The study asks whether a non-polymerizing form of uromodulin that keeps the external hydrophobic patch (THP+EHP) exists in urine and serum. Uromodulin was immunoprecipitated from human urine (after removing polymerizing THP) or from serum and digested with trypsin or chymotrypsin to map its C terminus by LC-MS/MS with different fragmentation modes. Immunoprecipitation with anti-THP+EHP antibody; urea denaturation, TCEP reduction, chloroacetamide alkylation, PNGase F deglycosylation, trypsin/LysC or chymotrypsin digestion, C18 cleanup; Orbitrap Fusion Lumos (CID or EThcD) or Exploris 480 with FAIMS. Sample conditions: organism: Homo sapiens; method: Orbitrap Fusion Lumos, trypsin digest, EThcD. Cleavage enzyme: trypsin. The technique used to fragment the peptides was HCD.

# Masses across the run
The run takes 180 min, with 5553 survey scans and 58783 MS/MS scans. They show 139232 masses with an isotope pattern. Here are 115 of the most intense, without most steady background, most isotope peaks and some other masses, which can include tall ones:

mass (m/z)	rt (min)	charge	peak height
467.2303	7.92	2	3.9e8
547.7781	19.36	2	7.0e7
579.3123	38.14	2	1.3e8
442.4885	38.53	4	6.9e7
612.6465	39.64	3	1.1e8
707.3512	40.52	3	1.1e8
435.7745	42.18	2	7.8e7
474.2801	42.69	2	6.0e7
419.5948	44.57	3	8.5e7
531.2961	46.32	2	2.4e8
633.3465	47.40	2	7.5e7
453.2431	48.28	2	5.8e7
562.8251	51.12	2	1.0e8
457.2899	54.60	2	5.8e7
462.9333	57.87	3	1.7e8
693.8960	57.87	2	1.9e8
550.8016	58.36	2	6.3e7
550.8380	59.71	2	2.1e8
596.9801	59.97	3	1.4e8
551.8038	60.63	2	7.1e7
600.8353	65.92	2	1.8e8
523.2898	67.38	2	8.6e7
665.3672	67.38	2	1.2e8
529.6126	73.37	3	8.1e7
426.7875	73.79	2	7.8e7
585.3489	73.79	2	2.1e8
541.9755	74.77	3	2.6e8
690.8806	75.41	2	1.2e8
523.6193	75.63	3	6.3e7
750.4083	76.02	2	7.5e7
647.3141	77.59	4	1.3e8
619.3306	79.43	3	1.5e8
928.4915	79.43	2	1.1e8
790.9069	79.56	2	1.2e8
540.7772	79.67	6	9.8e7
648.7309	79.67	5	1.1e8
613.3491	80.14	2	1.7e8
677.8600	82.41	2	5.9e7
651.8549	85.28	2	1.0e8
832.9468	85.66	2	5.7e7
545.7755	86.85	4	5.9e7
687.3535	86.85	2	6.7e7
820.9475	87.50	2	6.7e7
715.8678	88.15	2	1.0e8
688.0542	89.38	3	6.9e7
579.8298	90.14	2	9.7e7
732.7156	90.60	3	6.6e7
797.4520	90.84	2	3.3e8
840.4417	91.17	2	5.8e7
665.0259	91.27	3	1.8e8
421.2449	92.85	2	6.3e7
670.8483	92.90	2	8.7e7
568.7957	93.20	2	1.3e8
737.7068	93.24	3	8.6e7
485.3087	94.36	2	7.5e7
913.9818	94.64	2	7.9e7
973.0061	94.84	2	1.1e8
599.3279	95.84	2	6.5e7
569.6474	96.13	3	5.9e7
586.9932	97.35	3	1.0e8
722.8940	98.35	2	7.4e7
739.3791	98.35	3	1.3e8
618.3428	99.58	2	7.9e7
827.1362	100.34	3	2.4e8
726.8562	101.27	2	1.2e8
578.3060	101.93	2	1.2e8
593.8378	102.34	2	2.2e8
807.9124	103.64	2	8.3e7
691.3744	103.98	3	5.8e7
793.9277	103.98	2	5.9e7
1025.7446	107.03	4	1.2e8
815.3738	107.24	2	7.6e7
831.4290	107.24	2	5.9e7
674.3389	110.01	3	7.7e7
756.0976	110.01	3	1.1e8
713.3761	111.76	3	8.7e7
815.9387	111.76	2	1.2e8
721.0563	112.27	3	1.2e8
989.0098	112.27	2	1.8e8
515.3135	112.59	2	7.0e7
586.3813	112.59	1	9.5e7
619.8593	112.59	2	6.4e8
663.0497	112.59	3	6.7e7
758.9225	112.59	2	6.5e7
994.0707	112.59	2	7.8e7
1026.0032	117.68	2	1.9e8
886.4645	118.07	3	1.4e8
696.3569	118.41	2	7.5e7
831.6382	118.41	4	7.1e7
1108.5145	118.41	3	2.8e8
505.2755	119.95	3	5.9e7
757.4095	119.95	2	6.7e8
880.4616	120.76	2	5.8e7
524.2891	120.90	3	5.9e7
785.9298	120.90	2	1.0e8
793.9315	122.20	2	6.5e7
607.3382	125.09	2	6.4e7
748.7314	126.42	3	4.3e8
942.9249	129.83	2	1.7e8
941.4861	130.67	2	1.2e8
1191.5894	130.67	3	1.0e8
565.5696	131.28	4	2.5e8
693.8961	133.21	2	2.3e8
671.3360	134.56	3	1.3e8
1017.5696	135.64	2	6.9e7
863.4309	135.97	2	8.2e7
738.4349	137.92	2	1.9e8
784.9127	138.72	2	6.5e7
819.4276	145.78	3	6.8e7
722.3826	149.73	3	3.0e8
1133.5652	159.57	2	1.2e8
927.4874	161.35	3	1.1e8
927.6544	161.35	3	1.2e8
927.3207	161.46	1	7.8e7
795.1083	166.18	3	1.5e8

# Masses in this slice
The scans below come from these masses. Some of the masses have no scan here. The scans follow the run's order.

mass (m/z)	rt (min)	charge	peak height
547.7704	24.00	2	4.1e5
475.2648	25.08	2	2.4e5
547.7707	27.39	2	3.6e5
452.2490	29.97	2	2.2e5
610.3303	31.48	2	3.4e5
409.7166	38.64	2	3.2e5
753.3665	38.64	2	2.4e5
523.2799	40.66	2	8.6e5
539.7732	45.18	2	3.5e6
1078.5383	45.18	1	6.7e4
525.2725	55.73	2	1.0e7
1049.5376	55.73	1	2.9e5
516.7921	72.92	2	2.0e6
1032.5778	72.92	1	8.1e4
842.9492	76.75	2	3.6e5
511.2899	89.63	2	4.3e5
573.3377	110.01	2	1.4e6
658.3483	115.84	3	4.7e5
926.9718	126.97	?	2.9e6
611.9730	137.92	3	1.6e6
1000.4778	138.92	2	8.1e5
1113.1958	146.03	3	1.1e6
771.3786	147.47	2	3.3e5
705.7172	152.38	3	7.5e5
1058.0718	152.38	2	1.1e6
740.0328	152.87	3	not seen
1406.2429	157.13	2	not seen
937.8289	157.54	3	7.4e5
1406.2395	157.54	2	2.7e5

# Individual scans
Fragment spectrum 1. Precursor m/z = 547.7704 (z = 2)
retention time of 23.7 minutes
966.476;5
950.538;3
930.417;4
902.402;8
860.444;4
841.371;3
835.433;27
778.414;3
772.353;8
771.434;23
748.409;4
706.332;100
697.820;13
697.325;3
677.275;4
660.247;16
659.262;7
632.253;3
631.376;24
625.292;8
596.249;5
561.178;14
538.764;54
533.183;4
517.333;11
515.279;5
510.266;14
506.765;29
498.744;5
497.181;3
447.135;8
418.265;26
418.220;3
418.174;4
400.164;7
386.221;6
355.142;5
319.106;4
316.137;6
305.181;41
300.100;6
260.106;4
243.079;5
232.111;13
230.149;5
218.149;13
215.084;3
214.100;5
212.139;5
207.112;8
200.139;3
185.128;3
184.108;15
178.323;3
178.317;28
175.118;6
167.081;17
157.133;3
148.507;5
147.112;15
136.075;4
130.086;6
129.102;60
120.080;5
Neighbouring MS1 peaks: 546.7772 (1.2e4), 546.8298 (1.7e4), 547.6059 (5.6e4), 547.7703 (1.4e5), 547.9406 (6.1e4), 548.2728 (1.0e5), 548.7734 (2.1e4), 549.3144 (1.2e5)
What it could be: {"QMGM(ox)NVISAK": 0.99}
Assignments: 129.102 (y1-H2O), 130.086 (y1-NH3), 147.112 (y1), 200.139 (y2-H2O), 218.149 (y2), 232.111 (a2), 243.079 (b2-NH3), 260.106 (b2), 300.100 (b3-NH3), 305.181 (y3), 319.106 (int GM(ox)N), 386.221 (y8-CH4SO²⁺), 400.164 (b4-CH4SO), 418.174 (int GM(ox)NV), 418.220 (y8²⁺), 418.265 (y4), 447.135 (b4-NH3), 517.333 (y5), 538.764 (precursor-H2O²⁺), 561.178 (b5-NH3), 631.376 (y6), 659.262 (b6-H2O), 660.247 (b6-NH3), 677.275 (b6), 771.434 (y8-CH4SO), 772.353 (b7-H2O), 778.414 (y7), 835.433 (y8), 930.417 (b9-H2O), 966.476 (y9)

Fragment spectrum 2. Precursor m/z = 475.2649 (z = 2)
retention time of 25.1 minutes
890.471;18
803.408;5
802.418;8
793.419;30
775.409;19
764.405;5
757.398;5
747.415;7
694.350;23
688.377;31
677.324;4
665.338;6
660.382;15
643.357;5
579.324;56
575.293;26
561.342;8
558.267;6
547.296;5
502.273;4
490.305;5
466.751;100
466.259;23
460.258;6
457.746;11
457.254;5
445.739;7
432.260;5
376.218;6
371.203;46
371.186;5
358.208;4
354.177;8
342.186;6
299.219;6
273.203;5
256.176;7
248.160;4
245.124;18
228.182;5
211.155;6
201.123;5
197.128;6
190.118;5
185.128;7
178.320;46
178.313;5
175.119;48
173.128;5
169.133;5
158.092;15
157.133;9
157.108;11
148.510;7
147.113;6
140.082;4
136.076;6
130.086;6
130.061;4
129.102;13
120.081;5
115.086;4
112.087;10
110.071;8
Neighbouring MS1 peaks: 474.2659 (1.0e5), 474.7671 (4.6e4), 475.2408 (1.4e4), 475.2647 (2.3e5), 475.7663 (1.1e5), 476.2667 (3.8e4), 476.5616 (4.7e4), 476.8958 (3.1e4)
What it could be: {"RVDGFLSR": 0.99}
Assignments: 112.087 (imm. R-NH3), 120.081 (imm. F), 157.108 (y1-H2O), 158.092 (y1-NH3), 173.128 (int LS-CO), 175.119 (y1), 201.123 (int LS), 228.182 (a2), 245.124 (y2-NH3), 256.176 (b2), 354.177 (b3-NH3), 358.208 (y3-NH3), 371.203 (b3), 466.259 (precursor-H2O²⁺), 466.751 (precursor-NH3²⁺), 547.296 (a5), 558.267 (b5-NH3), 575.293 (b5), 579.324 (y5), 660.382 (a6), 677.324 (y6-NH3), 688.377 (b6), 694.350 (y6), 747.415 (a7), 757.398 (b7-H2O), 775.409 (b7), 793.419 (y7)

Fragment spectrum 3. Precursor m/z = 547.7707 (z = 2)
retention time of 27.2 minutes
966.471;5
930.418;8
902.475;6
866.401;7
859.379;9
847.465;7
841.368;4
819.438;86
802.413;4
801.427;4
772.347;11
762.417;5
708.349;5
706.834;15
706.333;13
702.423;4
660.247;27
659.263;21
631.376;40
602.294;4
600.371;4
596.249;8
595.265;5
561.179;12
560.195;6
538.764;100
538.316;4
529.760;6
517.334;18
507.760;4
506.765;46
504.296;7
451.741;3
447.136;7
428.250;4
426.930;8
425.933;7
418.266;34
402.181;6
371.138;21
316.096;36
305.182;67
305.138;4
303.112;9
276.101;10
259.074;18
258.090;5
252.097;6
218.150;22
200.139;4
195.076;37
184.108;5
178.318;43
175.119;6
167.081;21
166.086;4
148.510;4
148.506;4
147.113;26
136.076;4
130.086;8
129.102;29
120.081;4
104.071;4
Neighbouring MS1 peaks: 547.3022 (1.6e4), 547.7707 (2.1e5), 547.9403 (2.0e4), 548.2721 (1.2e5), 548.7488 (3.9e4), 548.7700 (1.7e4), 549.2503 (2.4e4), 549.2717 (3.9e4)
The same precursor as scan 1, but 3 min later. A modification may sit on another residue here, which would move the fragments between the two sites. Shared peaks include that scan's y1, y2, y3, y4, y5, y6 and y9.
What it could be: {"QM(ox)GMNVISAK": 0.99}
Assignments: 129.102 (y1-H2O), 130.086 (y1-NH3), 147.113 (y1), 200.139 (y2-H2O), 218.150 (y2), 258.090 (b2-H2O), 259.074 (b2-NH3), 276.101 (b2), 303.112 (int GMN), 305.182 (y3), 316.096 (b3-NH3), 402.181 (int GMNV), 418.266 (y4), 447.136 (b4-NH3), 517.334 (y5), 538.764 (precursor-H2O²⁺), 560.195 (b5-H2O), 561.179 (b5-NH3), 631.376 (y6), 659.263 (b6-H2O), 660.247 (b6-NH3), 762.417 (y7), 772.347 (b7-H2O), 801.427 (y8-H2O), 802.413 (y8-NH3), 819.438 (y8), 859.379 (b8-H2O), 902.475 (y9-CH4SO), 930.418 (b9-H2O), 966.471 (y9)

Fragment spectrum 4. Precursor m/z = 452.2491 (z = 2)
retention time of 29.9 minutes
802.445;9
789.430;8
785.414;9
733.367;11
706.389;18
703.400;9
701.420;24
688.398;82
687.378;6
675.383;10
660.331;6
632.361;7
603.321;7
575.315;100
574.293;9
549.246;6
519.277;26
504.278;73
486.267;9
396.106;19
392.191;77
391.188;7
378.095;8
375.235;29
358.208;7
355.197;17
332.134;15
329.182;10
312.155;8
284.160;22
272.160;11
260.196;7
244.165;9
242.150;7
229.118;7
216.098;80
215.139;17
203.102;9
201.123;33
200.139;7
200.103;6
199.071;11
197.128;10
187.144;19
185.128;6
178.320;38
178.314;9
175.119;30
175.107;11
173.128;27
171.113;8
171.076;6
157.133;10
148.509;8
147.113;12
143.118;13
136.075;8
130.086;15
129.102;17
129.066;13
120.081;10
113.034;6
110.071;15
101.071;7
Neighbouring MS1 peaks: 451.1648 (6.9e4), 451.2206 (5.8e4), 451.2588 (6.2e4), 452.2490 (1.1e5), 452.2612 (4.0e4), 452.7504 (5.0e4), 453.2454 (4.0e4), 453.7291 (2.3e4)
What it could be: {"TNLAESLR": 0.99}
Assignments: 175.119 (y1), 199.071 (b2-NH3), 216.098 (b2), 312.155 (b3-NH3), 329.182 (b3), 358.208 (y3-NH3), 375.235 (y3), 486.267 (y4-H2O), 504.278 (y4), 575.315 (y5), 688.398 (y6), 785.414 (y7-NH3), 802.445 (y7)

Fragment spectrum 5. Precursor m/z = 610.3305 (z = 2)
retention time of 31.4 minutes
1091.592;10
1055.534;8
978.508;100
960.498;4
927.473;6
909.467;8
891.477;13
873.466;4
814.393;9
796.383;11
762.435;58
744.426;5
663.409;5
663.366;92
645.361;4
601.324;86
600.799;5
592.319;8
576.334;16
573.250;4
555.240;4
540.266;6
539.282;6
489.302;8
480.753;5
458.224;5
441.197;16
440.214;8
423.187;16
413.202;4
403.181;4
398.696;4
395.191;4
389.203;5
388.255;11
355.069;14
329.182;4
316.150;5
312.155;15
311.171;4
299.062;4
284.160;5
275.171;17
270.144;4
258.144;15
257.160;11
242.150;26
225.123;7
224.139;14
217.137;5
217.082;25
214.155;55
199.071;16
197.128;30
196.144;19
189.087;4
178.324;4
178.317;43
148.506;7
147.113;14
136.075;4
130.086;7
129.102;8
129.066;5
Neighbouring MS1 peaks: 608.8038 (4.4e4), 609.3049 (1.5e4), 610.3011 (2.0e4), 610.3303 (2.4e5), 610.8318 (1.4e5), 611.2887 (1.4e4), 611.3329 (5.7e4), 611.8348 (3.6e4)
What it could be: {"QLSEVSSTIQK": 0.99}
Assignments: 129.102 (y1-H2O), 130.086 (y1-NH3), 147.113 (y1), 189.087 (int ST), 199.071 (int SE-H2O), 214.155 (a2), 217.082 (int SE), 224.139 (b2-H2O), 225.123 (b2-NH3), 242.150 (b2), 257.160 (y2-H2O), 258.144 (y2-NH3), 275.171 (y2), 311.171 (b3-H2O), 312.155 (b3-NH3), 316.150 (int SEV), 329.182 (b3), 388.255 (y3), 389.203 (int SSTI), 403.181 (int SEVS), 440.214 (b4-H2O), 441.197 (b4-NH3), 458.224 (b4), 480.753 (y9-H2O²⁺), 489.302 (y4), 539.282 (b5-H2O), 540.266 (b5-NH3), 576.334 (y5), 601.324 (precursor-H2O²⁺), 645.361 (y6-H2O), 663.366 (y6), 744.426 (y7-H2O), 762.435 (y7), 814.393 (b8-H2O), 873.466 (y8-H2O), 891.477 (y8), 927.473 (b9-H2O), 960.498 (y9-H2O), 978.508 (y9), 1055.534 (b10-H2O), 1091.592 (y10)

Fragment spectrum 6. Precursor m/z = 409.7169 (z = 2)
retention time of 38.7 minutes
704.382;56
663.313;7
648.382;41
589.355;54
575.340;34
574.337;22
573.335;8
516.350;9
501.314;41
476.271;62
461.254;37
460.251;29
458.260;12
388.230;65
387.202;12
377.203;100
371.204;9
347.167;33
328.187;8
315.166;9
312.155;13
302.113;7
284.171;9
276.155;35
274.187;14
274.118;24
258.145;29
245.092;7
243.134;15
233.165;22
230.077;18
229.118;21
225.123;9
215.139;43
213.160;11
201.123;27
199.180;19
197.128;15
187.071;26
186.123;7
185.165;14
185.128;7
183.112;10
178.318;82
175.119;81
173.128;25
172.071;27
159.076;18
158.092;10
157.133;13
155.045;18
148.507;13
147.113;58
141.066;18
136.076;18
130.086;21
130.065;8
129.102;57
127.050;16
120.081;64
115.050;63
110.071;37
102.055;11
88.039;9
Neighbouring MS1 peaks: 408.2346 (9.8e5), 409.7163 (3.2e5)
What it could be: {"(carb)-ADLVTEK": 0.90}
Assignments: 88.039 (imm. D), 102.055 (imm. E), 115.050 (b1), 129.102 (y1-H2O), 130.086 (y1-NH3), 147.113 (y1), 230.077 (b2), 258.145 (y2-H2O), 276.155 (y2), 315.166 (a3), 328.187 (int DLV), 377.203 (y3), 458.260 (y4-H2O), 476.271 (y4), 589.355 (y5), 704.382 (y6)

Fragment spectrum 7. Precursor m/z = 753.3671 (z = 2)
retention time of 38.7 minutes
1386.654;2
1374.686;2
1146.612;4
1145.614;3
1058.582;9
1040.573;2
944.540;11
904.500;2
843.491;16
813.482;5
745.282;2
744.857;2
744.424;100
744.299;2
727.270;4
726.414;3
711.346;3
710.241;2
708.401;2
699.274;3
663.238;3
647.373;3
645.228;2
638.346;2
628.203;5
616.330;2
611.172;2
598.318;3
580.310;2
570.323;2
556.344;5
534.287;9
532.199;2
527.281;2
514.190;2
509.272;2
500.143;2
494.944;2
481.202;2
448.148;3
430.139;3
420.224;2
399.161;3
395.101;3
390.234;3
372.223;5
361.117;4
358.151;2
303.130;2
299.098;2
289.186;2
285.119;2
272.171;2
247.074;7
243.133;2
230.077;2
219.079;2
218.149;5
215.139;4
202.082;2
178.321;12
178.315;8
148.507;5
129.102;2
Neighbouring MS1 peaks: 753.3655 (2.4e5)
What it could be: {"MDNSNTVPLGSTAAK": 0.99}
Assignments: 129.102 (y1-H2O), 202.082 (int NS), 218.149 (y2), 219.079 (a2), 230.077 (int DN), 247.074 (b2), 285.119 (int SNT-H2O), 289.186 (y3), 303.130 (int SNT), 361.117 (b3), 372.223 (y4-H2O), 390.234 (y4), 430.139 (b4-H2O), 448.148 (b4), 527.281 (int PLGSTA), 534.287 (y6), 645.228 (b6-H2O), 647.373 (y7), 663.238 (b6), 726.414 (y8-H2O), 744.299 (b7-H2O), 744.424 (y8), 744.857 (precursor-NH3²⁺), 745.282 (b7-NH3), 843.491 (y9), 944.540 (y10), 1040.573 (y11-H2O), 1058.582 (y11), 1145.614 (y12), 1146.612 (y12 isotope), 1374.686 (y14)

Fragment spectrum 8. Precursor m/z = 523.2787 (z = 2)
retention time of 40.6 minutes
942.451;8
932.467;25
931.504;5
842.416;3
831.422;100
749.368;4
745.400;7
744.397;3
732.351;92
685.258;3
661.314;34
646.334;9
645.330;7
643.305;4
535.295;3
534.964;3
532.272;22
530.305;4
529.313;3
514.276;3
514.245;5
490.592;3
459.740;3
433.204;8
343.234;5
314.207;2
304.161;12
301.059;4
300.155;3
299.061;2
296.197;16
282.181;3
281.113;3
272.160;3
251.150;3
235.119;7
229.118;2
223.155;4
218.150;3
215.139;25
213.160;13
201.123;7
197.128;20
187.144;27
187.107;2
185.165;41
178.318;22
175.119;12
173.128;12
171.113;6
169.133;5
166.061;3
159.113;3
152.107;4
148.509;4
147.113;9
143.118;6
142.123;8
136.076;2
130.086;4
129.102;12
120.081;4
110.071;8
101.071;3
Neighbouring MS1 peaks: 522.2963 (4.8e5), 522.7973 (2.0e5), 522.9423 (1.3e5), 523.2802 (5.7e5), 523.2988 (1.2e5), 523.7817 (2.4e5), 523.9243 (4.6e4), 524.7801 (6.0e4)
What it could be: {"LTVAEVEER": 0.99}
Assignments: 143.118 (int VA-CO), 171.113 (int VA), 173.128 (int TV-CO), 175.119 (y1), 187.144 (a2), 197.128 (b2-H2O), 201.123 (int TV), 215.139 (b2), 229.118 (int EV), 272.160 (int TVA), 296.197 (b3-H2O), 300.155 (int VAE), 304.161 (y2), 314.207 (b3), 433.204 (y3), 514.276 (precursor-H2O²⁺), 532.272 (y4), 643.305 (y5-H2O), 661.314 (y5), 732.351 (y6), 831.422 (y7), 932.467 (y8)

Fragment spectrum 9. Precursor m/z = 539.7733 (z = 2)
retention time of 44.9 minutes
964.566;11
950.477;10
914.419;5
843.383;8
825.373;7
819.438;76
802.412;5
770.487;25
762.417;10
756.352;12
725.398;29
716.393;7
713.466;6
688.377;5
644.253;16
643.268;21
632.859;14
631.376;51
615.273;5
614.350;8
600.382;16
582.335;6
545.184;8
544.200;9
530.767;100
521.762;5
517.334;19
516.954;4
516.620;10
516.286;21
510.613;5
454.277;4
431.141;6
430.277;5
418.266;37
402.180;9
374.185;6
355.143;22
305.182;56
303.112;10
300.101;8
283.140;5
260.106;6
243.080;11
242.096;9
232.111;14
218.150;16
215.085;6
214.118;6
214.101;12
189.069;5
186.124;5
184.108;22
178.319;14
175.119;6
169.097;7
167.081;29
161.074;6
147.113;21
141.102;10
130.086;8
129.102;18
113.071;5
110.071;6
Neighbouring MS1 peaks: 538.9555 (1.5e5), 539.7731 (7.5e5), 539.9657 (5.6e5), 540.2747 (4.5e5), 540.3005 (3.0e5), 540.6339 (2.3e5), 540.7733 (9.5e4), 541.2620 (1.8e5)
Compared with scan 1, the neutral mass is about 15.99 Da lighter. Shared peaks include that scan's b2, y1, y2, y3, y4, y5 and y6. Moved by the same mass: that scan's y7 to 762.417, y8 to 819.438, y9 to 950.477.
What it could be: {"QMGMNVISAK": 0.99}
Assignments: 129.102 (y1-H2O), 130.086 (y1-NH3), 147.113 (y1), 161.074 (int MG-CO), 186.124 (int NV-CO), 189.069 (int MG), 214.118 (int NV), 218.150 (y2), 232.111 (a2), 242.096 (b2-H2O), 243.080 (b2-NH3), 260.106 (b2), 300.101 (b3-NH3), 303.112 (int GMN), 305.182 (y3), 402.180 (int GMNV), 418.266 (y4), 431.141 (b4-NH3), 517.334 (y5), 530.767 (precursor-H2O²⁺), 544.200 (b5-H2O), 545.184 (b5-NH3), 614.350 (y6-NH3), 631.376 (y6), 643.268 (b6-H2O), 644.253 (b6-NH3), 756.352 (b7-H2O), 762.417 (y7), 802.412 (y8-NH3), 819.438 (y8), 843.383 (b8-H2O), 914.419 (b9-H2O), 950.477 (y9)

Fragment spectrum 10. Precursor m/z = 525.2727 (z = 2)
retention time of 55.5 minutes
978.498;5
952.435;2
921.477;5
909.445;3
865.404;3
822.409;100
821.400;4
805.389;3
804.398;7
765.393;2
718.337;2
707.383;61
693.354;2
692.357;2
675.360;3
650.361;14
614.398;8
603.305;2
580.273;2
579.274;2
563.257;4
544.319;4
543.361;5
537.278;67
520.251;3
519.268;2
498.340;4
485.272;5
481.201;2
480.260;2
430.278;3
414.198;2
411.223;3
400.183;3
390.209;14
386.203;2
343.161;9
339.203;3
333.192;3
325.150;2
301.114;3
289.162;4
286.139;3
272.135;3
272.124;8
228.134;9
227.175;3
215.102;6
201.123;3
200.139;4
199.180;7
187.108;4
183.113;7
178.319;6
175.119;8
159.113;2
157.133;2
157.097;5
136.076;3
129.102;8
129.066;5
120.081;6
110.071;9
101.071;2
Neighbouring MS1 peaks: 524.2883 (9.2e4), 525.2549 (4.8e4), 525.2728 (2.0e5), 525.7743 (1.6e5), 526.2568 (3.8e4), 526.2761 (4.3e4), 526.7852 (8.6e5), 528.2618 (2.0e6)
What it could be: {"AGVDGIFTNR": 0.99}
Assignments: 101.071 (a2), 120.081 (imm. F), 129.066 (b2), 129.102 (int GV-CO), 157.097 (int GV), 175.119 (y1), 187.108 (int VD-CO), 200.139 (a3), 215.102 (int VD), 228.134 (b3), 272.124 (int GVD), 272.135 (y2-NH3), 286.139 (int DGI), 289.162 (y2), 325.150 (b4-H2O), 343.161 (b4), 390.209 (y3), 400.183 (b5), 519.268 (y4-H2O), 520.251 (y4-NH3), 537.278 (y4), 650.361 (y5), 707.383 (y6), 804.398 (y7-H2O), 805.389 (y7-NH3), 822.409 (y7), 921.477 (y8), 978.498 (y9)
Another precursor seems to contribute: YRNETSGGDLFWK [z=3] - 333.192 (y2), 480.260 (y3), 563.257 (b4), 765.393 (y6), 909.445 (y8)

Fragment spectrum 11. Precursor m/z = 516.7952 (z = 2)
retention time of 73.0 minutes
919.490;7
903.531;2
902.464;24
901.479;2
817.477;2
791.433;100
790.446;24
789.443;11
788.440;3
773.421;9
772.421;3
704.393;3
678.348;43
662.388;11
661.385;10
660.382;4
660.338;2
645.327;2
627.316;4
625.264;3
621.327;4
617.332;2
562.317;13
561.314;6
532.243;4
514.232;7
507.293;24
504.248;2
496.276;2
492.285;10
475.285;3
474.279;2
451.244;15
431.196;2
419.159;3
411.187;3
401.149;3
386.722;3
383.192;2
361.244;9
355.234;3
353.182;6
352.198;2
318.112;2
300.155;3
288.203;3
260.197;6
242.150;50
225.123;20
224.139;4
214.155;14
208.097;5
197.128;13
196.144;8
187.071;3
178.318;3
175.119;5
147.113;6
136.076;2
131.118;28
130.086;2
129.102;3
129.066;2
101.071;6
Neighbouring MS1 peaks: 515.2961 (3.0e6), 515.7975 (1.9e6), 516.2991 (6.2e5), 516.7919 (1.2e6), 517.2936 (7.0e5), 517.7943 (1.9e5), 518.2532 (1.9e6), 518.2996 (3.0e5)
What it could be: {"LQLGEMTLK": 0.90}
Assignments: 101.071 (imm. Q), 129.102 (y1-H2O), 130.086 (y1-NH3), 147.113 (y1), 187.071 (int GE), 214.155 (a2), 224.139 (b2-H2O), 225.123 (b2-NH3), 242.150 (b2), 260.197 (y2), 300.155 (int LGE), 318.112 (int GEM), 355.234 (b3), 361.244 (y3), 419.159 (int GEMT), 431.196 (int LGEM), 451.244 (y8-H2O²⁺), 474.279 (y4-H2O), 492.285 (y4), 621.327 (y5), 660.338 (y6-H2O), 678.348 (y6), 773.421 (y7-H2O), 791.433 (y7), 901.479 (y8-H2O), 902.464 (y8-NH3), 919.490 (y8)

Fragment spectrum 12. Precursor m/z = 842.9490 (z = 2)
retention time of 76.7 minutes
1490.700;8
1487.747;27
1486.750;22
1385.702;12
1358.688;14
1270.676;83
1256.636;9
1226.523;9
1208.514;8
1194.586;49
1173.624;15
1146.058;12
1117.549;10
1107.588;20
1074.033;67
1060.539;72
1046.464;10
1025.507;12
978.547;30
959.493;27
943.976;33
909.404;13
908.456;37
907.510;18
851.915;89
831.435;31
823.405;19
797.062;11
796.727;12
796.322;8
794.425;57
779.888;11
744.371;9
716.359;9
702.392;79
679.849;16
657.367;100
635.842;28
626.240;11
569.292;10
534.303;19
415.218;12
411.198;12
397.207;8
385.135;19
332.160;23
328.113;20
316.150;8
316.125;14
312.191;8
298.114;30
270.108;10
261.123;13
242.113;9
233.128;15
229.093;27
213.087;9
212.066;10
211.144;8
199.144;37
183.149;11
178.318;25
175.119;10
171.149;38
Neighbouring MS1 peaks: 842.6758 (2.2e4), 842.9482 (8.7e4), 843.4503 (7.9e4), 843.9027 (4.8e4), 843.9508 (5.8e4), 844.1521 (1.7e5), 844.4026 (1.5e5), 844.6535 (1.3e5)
What it could be: {"VVTDPITQEPAPYVR": 0.99}
Assignments: 171.149 (a2), 175.119 (y1), 199.144 (b2), 312.191 (int PIT), 316.150 (int VTD), 332.160 (int APY), 397.207 (b4-H2O), 415.218 (b4), 534.303 (y4), 569.292 (int PITQE), 635.842 (y11²⁺), 702.392 (y6), 831.435 (y7), 959.493 (y8), 1060.539 (y9), 1173.624 (y10), 1270.676 (y11), 1385.702 (y12), 1486.750 (y13), 1487.747 (y13 isotope)

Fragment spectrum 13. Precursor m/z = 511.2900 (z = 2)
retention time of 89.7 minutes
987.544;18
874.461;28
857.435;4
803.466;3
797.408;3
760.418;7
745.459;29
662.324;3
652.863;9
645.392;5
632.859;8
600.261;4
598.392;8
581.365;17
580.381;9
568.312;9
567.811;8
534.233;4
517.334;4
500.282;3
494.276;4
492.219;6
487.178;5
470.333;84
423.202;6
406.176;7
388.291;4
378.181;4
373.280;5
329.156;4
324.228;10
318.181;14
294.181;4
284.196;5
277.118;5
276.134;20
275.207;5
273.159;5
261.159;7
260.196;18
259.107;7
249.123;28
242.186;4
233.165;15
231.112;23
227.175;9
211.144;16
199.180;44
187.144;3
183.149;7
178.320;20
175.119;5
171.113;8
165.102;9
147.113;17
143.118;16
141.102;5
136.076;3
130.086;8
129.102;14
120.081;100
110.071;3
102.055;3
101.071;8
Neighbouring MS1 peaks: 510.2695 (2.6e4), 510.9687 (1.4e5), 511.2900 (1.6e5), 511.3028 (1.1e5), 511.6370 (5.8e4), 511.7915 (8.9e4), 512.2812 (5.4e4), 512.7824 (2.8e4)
What it could be: {"EFFQPLLK": 0.90, "EFFQPLIK": 0.10}
The I/L forms fit the peaks equally well.
Assignments, assuming the first: 101.071 (imm. Q), 102.055 (a1), 120.081 (imm. F), 129.102 (y1-H2O), 130.086 (y1-NH3), 147.113 (y1), 183.149 (int PL-CO), 199.180 (int LL-CO), 211.144 (int PL), 227.175 (int LL), 242.186 (y2-H2O), 249.123 (a2), 259.107 (b2-H2O), 260.196 (y2), 276.134 (int FQ), 277.118 (b2), 324.228 (int PLL), 373.280 (y3), 406.176 (b3-H2O), 423.202 (int FFQ), 470.333 (y4), 534.233 (b4-H2O), 581.365 (y5-NH3), 598.392 (y5), 745.459 (y6)

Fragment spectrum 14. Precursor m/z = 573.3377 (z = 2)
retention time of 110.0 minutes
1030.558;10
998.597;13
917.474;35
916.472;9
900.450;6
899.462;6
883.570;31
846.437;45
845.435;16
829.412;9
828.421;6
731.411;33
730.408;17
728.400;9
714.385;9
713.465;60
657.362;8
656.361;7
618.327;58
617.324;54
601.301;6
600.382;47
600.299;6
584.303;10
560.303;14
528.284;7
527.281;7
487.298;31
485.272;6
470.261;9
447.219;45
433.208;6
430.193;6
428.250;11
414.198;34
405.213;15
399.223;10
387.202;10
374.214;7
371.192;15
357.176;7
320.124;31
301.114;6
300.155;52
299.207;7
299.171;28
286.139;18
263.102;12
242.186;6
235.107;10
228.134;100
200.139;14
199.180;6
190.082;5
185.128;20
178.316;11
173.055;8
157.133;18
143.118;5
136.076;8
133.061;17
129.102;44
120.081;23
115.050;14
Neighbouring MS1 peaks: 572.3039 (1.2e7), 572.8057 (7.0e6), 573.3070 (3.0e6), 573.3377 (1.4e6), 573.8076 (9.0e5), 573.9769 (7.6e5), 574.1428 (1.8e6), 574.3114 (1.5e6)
What it could be: {"FDGLLILQAR": 0.99}
Assignments: 120.081 (imm. F), 235.107 (a2), 263.102 (b2), 286.139 (int DGL), 320.124 (b3), 374.214 (y3), 399.223 (int DGLL), 405.213 (a4), 433.208 (b4), 487.298 (y4), 528.284 (b5-H2O), 600.382 (y5), 713.465 (y6), 883.570 (y8), 998.597 (y9)

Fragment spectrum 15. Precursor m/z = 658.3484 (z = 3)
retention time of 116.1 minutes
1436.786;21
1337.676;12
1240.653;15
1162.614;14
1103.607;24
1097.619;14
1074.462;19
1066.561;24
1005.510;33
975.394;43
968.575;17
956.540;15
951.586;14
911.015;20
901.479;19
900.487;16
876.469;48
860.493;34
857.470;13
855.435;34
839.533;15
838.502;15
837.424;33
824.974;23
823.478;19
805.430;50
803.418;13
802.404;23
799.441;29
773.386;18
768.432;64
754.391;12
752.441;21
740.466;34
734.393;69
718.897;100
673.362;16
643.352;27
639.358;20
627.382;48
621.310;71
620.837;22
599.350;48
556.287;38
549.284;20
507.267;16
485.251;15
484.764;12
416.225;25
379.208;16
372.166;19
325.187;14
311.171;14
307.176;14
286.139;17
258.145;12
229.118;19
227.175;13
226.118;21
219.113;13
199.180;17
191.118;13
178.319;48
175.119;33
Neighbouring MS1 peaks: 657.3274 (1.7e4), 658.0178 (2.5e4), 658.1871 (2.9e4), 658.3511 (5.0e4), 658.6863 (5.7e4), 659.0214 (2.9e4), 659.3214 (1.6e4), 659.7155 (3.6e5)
What it could be: {"AYHIAPTTLEAALNQFGR": 0.99}
Assignments: 175.119 (y1), 372.166 (b3), 379.208 (y3), 484.764 (b9²⁺), 485.251 (b4), 507.267 (y4), 549.284 (b10²⁺), 556.287 (b5), 621.310 (y5), 734.393 (y6), 754.391 (b7), 805.430 (y7), 837.424 (b8-H2O), 855.435 (b8), 876.469 (y8), 1005.510 (y9)

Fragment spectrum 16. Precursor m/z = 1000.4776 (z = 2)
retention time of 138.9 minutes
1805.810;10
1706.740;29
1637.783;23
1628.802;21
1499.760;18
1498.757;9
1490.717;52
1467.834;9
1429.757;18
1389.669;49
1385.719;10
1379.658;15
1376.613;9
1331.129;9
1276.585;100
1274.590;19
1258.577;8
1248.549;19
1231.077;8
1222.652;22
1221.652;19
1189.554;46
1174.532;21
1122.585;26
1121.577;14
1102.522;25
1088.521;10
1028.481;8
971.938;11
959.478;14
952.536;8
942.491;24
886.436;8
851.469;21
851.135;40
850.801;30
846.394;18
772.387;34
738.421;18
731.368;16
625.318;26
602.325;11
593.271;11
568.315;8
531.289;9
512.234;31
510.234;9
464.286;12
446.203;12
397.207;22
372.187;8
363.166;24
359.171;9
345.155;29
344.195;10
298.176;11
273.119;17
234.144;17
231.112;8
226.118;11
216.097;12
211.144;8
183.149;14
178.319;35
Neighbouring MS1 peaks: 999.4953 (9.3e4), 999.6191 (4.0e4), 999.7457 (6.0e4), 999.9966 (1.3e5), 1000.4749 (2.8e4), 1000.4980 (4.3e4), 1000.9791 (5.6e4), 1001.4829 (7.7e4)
What it could be: {"FSQFTLSSC(cam)GLFLDYSK": 0.99}
Assignments: 216.097 (int SQ), 234.144 (y2), 345.155 (b3-H2O), 363.166 (b3), 397.207 (y3), 510.234 (b4), 512.234 (y4), 593.271 (b5-H2O), 625.318 (y5), 772.387 (y6), 942.491 (y8), 1102.522 (y9), 1189.554 (y10), 1258.577 (y11-H2O), 1276.585 (y11), 1389.669 (y12), 1490.717 (y13), 1637.783 (y14)
Another precursor seems to contribute: ATAPLSIYELHVGSWQC(cam)ELDEAGEVAR [z=3] - 531.289 (y5), 602.325 (y6), 731.368 (y7), 846.394 (y8), 959.478 (y9), 1088.521 (y10), 1248.549 (y11), 1376.613 (y12), 1706.740 (y15), 1805.810 (y16)

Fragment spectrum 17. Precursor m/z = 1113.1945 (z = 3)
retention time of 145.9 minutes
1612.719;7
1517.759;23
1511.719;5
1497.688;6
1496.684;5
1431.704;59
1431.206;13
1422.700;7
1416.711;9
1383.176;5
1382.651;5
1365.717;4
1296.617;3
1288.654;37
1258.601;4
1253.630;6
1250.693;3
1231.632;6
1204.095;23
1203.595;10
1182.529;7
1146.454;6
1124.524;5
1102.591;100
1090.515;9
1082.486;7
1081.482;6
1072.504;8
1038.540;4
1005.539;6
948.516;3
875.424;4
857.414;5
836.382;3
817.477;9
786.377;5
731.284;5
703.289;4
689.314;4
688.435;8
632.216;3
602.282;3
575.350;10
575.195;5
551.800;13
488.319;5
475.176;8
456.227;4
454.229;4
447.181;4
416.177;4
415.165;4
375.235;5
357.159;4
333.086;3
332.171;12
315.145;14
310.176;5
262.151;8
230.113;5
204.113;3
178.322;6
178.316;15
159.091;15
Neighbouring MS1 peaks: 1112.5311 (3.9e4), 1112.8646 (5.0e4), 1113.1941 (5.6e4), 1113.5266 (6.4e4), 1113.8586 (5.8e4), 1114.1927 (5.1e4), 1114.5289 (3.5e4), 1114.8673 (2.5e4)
What it could be: {"EVGSVGQFAGGTPAMC(cam)DGVTQGEPGMELSLLSR": 0.99}
Assignments: 230.113 (int TQ), 262.151 (y2), 333.086 (int C(cam)DG), 375.235 (y3), 415.165 (int EPGM), 416.177 (int TQGE), 454.229 (b5-H2O), 488.319 (y4), 551.800 (y10²⁺), 575.195 (int PAMC(cam)D), 575.350 (y5), 632.216 (int PAMC(cam)DG), 688.435 (y6), 786.377 (b8-H2O), 817.477 (y7), 857.414 (b9-H2O), 875.424 (b9), 948.516 (y8), 1005.539 (y9), 1072.504 (b12-H2O), 1090.515 (b12), 1102.591 (y10), 1124.524 (y21²⁺), 1231.632 (y11), 1258.601 (b14), 1288.654 (y12), 1416.711 (y13), 1517.759 (y14)

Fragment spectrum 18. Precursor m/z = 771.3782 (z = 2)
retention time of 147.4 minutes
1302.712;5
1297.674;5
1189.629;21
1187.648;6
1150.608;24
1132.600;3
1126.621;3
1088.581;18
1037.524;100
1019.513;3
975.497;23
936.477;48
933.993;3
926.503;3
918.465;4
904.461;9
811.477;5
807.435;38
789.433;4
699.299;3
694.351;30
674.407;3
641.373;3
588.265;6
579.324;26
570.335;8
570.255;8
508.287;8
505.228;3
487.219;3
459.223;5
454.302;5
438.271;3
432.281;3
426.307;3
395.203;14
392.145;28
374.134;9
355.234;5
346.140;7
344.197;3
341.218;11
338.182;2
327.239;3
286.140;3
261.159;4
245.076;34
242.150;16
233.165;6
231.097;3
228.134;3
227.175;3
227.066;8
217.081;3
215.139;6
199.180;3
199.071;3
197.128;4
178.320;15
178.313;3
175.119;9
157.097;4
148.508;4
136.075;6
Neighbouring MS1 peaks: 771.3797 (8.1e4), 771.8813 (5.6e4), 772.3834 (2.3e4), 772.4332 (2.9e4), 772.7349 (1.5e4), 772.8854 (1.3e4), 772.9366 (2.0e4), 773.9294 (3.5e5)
What it could be: {"EDFLTELDALGYR": 0.99}
Assignments: 136.075 (imm. Y), 175.119 (y1), 197.128 (int LT-H2O), 215.139 (int LT), 217.081 (a2), 227.066 (b2-H2O), 231.097 (int TE), 233.165 (int FL-CO), 245.076 (b2), 261.159 (int FL), 338.182 (y2), 374.134 (b3-H2O), 392.145 (b3), 395.203 (y3), 487.219 (b4-H2O), 505.228 (b4), 508.287 (y4), 579.324 (y5), 588.265 (b5-H2O), 694.351 (y6), 807.435 (y7), 918.465 (y8-H2O), 936.477 (y8), 1019.513 (y9-H2O), 1037.524 (y9), 1132.600 (y10-H2O), 1150.608 (y10), 1297.674 (y11)
Another precursor seems to contribute: GAIIVLADDIEATLK [z=2] - 242.150 (b3), 355.234 (b4), 432.281 (y4), 454.302 (b5), 674.407 (y6), 789.433 (y7), 904.461 (y8), 975.497 (y9), 1088.581 (y10), 1187.648 (y11)

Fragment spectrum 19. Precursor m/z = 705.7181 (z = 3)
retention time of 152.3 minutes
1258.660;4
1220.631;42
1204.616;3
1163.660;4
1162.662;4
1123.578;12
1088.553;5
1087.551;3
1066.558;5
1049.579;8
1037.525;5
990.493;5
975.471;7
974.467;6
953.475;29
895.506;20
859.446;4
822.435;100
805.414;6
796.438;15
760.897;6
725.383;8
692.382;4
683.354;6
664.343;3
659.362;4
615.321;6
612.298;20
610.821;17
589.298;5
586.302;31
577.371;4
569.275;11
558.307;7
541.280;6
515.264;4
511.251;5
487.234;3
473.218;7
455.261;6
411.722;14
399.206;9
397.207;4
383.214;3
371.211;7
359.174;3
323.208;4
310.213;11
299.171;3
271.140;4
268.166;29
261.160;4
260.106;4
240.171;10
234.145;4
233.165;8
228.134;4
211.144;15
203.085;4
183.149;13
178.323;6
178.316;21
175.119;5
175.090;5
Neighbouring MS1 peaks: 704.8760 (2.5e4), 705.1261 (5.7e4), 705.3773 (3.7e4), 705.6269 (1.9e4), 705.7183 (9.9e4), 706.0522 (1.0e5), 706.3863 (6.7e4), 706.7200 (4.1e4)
What it could be: {"AMGVNIPIVPGIMPITNYSK": 0.99}
Assignments: 175.090 (a2), 183.149 (int IP-CO), 203.085 (b2), 211.144 (int IP), 228.134 (int NI), 234.145 (y2), 260.106 (b3), 268.166 (int PGI), 271.140 (int GVN), 310.213 (int PIV), 359.174 (b4), 397.207 (y3), 399.206 (int PGIM), 411.722 (y7²⁺), 473.218 (b5), 511.251 (y4), 558.307 (a6), 569.275 (b6-NH3), 577.371 (int PIVPGI), 586.302 (b6), 589.298 (int PITNY), 610.821 (y11²⁺), 612.298 (y5), 683.354 (b7), 725.383 (y6), 796.438 (b8), 805.414 (y7-NH3), 822.435 (y7), 895.506 (b9), 953.475 (y8), 1049.579 (b11), 1066.558 (y9), 1123.578 (y10), 1162.662 (b12), 1163.660 (b12 isotope), 1220.631 (y11)

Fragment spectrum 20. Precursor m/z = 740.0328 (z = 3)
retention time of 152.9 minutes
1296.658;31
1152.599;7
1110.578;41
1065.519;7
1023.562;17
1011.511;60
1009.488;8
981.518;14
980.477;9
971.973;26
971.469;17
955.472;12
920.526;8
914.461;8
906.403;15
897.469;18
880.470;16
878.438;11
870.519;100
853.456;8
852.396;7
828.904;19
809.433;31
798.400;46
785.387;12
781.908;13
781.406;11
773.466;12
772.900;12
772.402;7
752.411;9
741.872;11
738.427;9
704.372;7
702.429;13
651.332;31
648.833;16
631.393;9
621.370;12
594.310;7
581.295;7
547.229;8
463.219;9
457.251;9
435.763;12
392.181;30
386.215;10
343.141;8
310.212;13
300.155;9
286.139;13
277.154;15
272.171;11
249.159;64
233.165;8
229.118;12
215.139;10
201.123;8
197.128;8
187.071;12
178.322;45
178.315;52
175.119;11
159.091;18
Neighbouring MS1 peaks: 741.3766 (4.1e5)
What it could be: {"YLDAVSSWWVNVFGHANPR": 0.75, "YIDAVSSWWVNVFGHANPR": 0.25}
The I/L forms fit the peaks equally well.
Assignments, assuming the first: 159.091 (imm. W), 175.119 (y1), 187.071 (int DA), 201.123 (int LD-CO), 229.118 (int LD), 249.159 (a2), 272.171 (y2), 277.154 (b2), 286.139 (int DAV), 300.155 (int LDA), 386.215 (y3), 392.181 (b3), 457.251 (y4), 463.219 (b4), 547.229 (int SSWW), 594.310 (y5), 648.833 (y11²⁺), 651.332 (y6), 741.872 (y12²⁺), 785.387 (y13²⁺), 798.400 (y7), 828.904 (y14²⁺), 878.438 (y15²⁺), 897.469 (y8), 971.469 (y17²⁺), 971.973 (y17²⁺ isotope), 1011.511 (y9), 1110.578 (y10), 1296.658 (y11)

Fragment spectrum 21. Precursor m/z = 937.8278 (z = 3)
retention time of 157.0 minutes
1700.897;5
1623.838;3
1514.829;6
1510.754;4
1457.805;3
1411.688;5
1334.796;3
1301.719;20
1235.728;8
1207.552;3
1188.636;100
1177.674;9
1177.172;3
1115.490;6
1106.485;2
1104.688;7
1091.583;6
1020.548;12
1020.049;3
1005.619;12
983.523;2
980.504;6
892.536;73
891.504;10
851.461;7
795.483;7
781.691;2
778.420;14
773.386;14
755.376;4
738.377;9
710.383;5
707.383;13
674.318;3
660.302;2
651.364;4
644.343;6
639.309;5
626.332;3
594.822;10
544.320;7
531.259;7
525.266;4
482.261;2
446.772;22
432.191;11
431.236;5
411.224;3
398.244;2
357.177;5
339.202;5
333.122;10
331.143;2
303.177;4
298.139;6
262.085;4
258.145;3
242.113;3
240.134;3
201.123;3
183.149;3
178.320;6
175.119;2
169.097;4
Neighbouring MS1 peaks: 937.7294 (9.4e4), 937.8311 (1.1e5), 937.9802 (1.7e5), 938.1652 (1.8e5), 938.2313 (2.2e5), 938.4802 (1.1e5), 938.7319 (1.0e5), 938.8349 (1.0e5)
What it could be: {"TC(cam)AVVLEPIQGEGGVLPAELAYLQGAR": 0.99}
Assignments: 169.097 (int PA), 175.119 (y1), 262.085 (b2), 298.139 (int PAE), 303.177 (y3), 331.143 (int C(cam)AV), 333.122 (b3), 339.202 (int PIQ), 411.224 (int LPAE), 431.236 (y4), 432.191 (b4), 482.261 (int PAELA), 525.266 (int PIQGE), 531.259 (b5), 544.320 (y5), 594.822 (y11²⁺), 626.332 (b6-H2O), 644.343 (b6), 651.364 (y12²⁺), 707.383 (y6), 755.376 (b7-H2O), 773.386 (b7), 778.420 (y7), 891.504 (y8), 983.523 (b9), 1020.049 (y20²⁺), 1020.548 (y9), 1091.583 (y10), 1188.636 (y11), 1301.719 (y12), 1411.688 (b14), 1457.805 (y14), 1510.754 (b15), 1514.829 (y15), 1623.838 (b16), 1700.897 (y17)

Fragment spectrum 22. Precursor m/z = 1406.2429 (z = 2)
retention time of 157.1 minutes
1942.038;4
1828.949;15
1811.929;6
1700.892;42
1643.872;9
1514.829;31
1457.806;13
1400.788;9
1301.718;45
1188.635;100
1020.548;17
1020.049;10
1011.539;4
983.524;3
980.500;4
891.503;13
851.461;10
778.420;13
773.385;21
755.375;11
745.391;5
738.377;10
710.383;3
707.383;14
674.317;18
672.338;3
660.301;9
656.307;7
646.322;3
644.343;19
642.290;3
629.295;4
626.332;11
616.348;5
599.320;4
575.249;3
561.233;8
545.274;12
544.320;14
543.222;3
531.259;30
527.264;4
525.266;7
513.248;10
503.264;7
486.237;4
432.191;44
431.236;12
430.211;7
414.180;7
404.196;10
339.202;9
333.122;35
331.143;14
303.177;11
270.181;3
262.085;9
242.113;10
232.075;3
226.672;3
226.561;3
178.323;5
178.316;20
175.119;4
Same neutral mass as scan 21, at another charge and at about the same time. Shared peaks include scan 21's y8, y9, y11, y12, y14, y15, y17 and y20²⁺.
What it could be: {"TC(cam)AVVLEPIQGEGGVLPAELAYLQGAR": 0.99}
Assignments: 175.119 (y1), 232.075 (int C(cam)A), 262.085 (b2), 270.181 (int AVV), 303.177 (y3), 331.143 (int C(cam)AV), 333.122 (b3), 339.202 (int PIQ), 404.196 (a4), 414.180 (b4-H2O), 430.211 (int C(cam)AVV), 431.236 (y4), 432.191 (b4), 503.264 (a5), 513.248 (b5-H2O), 525.266 (int PIQGE), 531.259 (b5), 544.320 (y5), 616.348 (a6), 626.332 (b6-H2O), 644.343 (b6), 707.383 (y6), 745.391 (a7), 755.375 (b7-H2O), 773.385 (b7), 778.420 (y7), 891.503 (y8), 983.524 (b9), 1011.539 (y20-NH3²⁺), 1020.049 (y20²⁺), 1020.548 (y9), 1188.635 (y11), 1301.718 (y12), 1400.788 (y13), 1457.806 (y14), 1514.829 (y15), 1643.872 (y16), 1700.892 (y17), 1811.929 (y18-NH3), 1828.949 (y18), 1942.038 (y19)

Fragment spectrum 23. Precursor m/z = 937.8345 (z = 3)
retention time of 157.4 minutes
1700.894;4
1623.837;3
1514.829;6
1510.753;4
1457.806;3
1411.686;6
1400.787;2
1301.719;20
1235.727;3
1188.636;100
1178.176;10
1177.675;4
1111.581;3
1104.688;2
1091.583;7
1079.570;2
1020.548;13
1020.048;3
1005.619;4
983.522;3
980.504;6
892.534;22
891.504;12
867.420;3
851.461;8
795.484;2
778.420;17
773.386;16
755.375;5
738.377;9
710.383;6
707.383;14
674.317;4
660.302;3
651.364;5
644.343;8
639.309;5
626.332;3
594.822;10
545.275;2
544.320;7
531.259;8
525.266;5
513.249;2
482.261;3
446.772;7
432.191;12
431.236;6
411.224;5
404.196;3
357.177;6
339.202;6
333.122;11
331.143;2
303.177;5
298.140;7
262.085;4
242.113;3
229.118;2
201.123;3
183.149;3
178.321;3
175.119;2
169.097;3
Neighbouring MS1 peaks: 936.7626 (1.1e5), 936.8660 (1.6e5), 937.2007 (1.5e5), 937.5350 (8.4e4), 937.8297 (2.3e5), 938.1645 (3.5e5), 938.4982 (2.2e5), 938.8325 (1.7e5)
The same neutral mass as scan 22, in a different charge state and at about the same time. Shared peaks include scan 22's y9, y11, y12, y13, y14, y15, y17 and y20²⁺.
What it could be: {"TC(cam)AVVLEPIQGEGGVLPAELAYLQGAR": 0.90}
Assignments: 169.097 (int PA), 175.119 (y1), 262.085 (b2), 298.140 (int PAE), 303.177 (y3), 331.143 (int C(cam)AV), 333.122 (b3), 339.202 (int PIQ), 404.196 (a4), 411.224 (int LPAE), 431.236 (y4), 432.191 (b4), 482.261 (int PAELA), 513.249 (b5-H2O), 525.266 (int PIQGE), 531.259 (b5), 544.320 (y5), 594.822 (y11²⁺), 626.332 (b6-H2O), 644.343 (b6), 651.364 (y12²⁺), 707.383 (y6), 755.375 (b7-H2O), 773.386 (b7), 778.420 (y7), 891.504 (y8), 983.522 (b9), 1020.048 (y20²⁺), 1020.548 (y9), 1091.583 (y10), 1111.581 (b10), 1188.636 (y11), 1301.719 (y12), 1400.787 (y13), 1411.686 (b14), 1457.806 (y14), 1510.753 (b15), 1514.829 (y15), 1623.837 (b16), 1700.894 (y17)

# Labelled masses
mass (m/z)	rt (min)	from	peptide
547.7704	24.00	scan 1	QMGM(ox)NVISAK
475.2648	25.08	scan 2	RVDGFLSR
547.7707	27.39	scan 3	QM(ox)GMNVISAK
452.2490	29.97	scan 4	TNLAESLR
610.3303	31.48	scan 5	QLSEVSSTIQK
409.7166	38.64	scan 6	(carb)-ADLVTEK
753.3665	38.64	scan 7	MDNSNTVPLGSTAAK
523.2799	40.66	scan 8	LTVAEVEER
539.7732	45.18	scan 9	QMGMNVISAK
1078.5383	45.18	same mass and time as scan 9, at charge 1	QMGMNVISAK
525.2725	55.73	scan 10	AGVDGIFTNR
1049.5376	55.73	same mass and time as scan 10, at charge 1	AGVDGIFTNR
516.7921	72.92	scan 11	LQLGEMTLK
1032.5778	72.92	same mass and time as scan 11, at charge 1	LQLGEMTLK
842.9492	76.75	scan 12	VVTDPITQEPAPYVR
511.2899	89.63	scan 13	EFFQPLLK
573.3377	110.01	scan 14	FDGLLILQAR
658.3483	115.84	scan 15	AYHIAPTTLEAALNQFGR
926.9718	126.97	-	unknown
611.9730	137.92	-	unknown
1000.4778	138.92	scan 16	FSQFTLSSC(cam)GLFLDYSK
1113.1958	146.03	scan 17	EVGSVGQFAGGTPAMC(cam)DGVTQGEPGMELSLLSR
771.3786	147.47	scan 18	EDFLTELDALGYR
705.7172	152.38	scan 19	AMGVNIPIVPGIMPITNYSK
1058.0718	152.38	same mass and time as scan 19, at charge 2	AMGVNIPIVPGIMPITNYSK
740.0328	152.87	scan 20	YLDAVSSWWVNVFGHANPR (I or L uncertain)
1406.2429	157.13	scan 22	TC(cam)AVVLEPIQGEGGVLPAELAYLQGAR
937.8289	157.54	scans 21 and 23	TC(cam)AVVLEPIQGEGGVLPAELAYLQGAR
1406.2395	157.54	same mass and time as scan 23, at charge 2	TC(cam)AVVLEPIQGEGGVLPAELAYLQGAR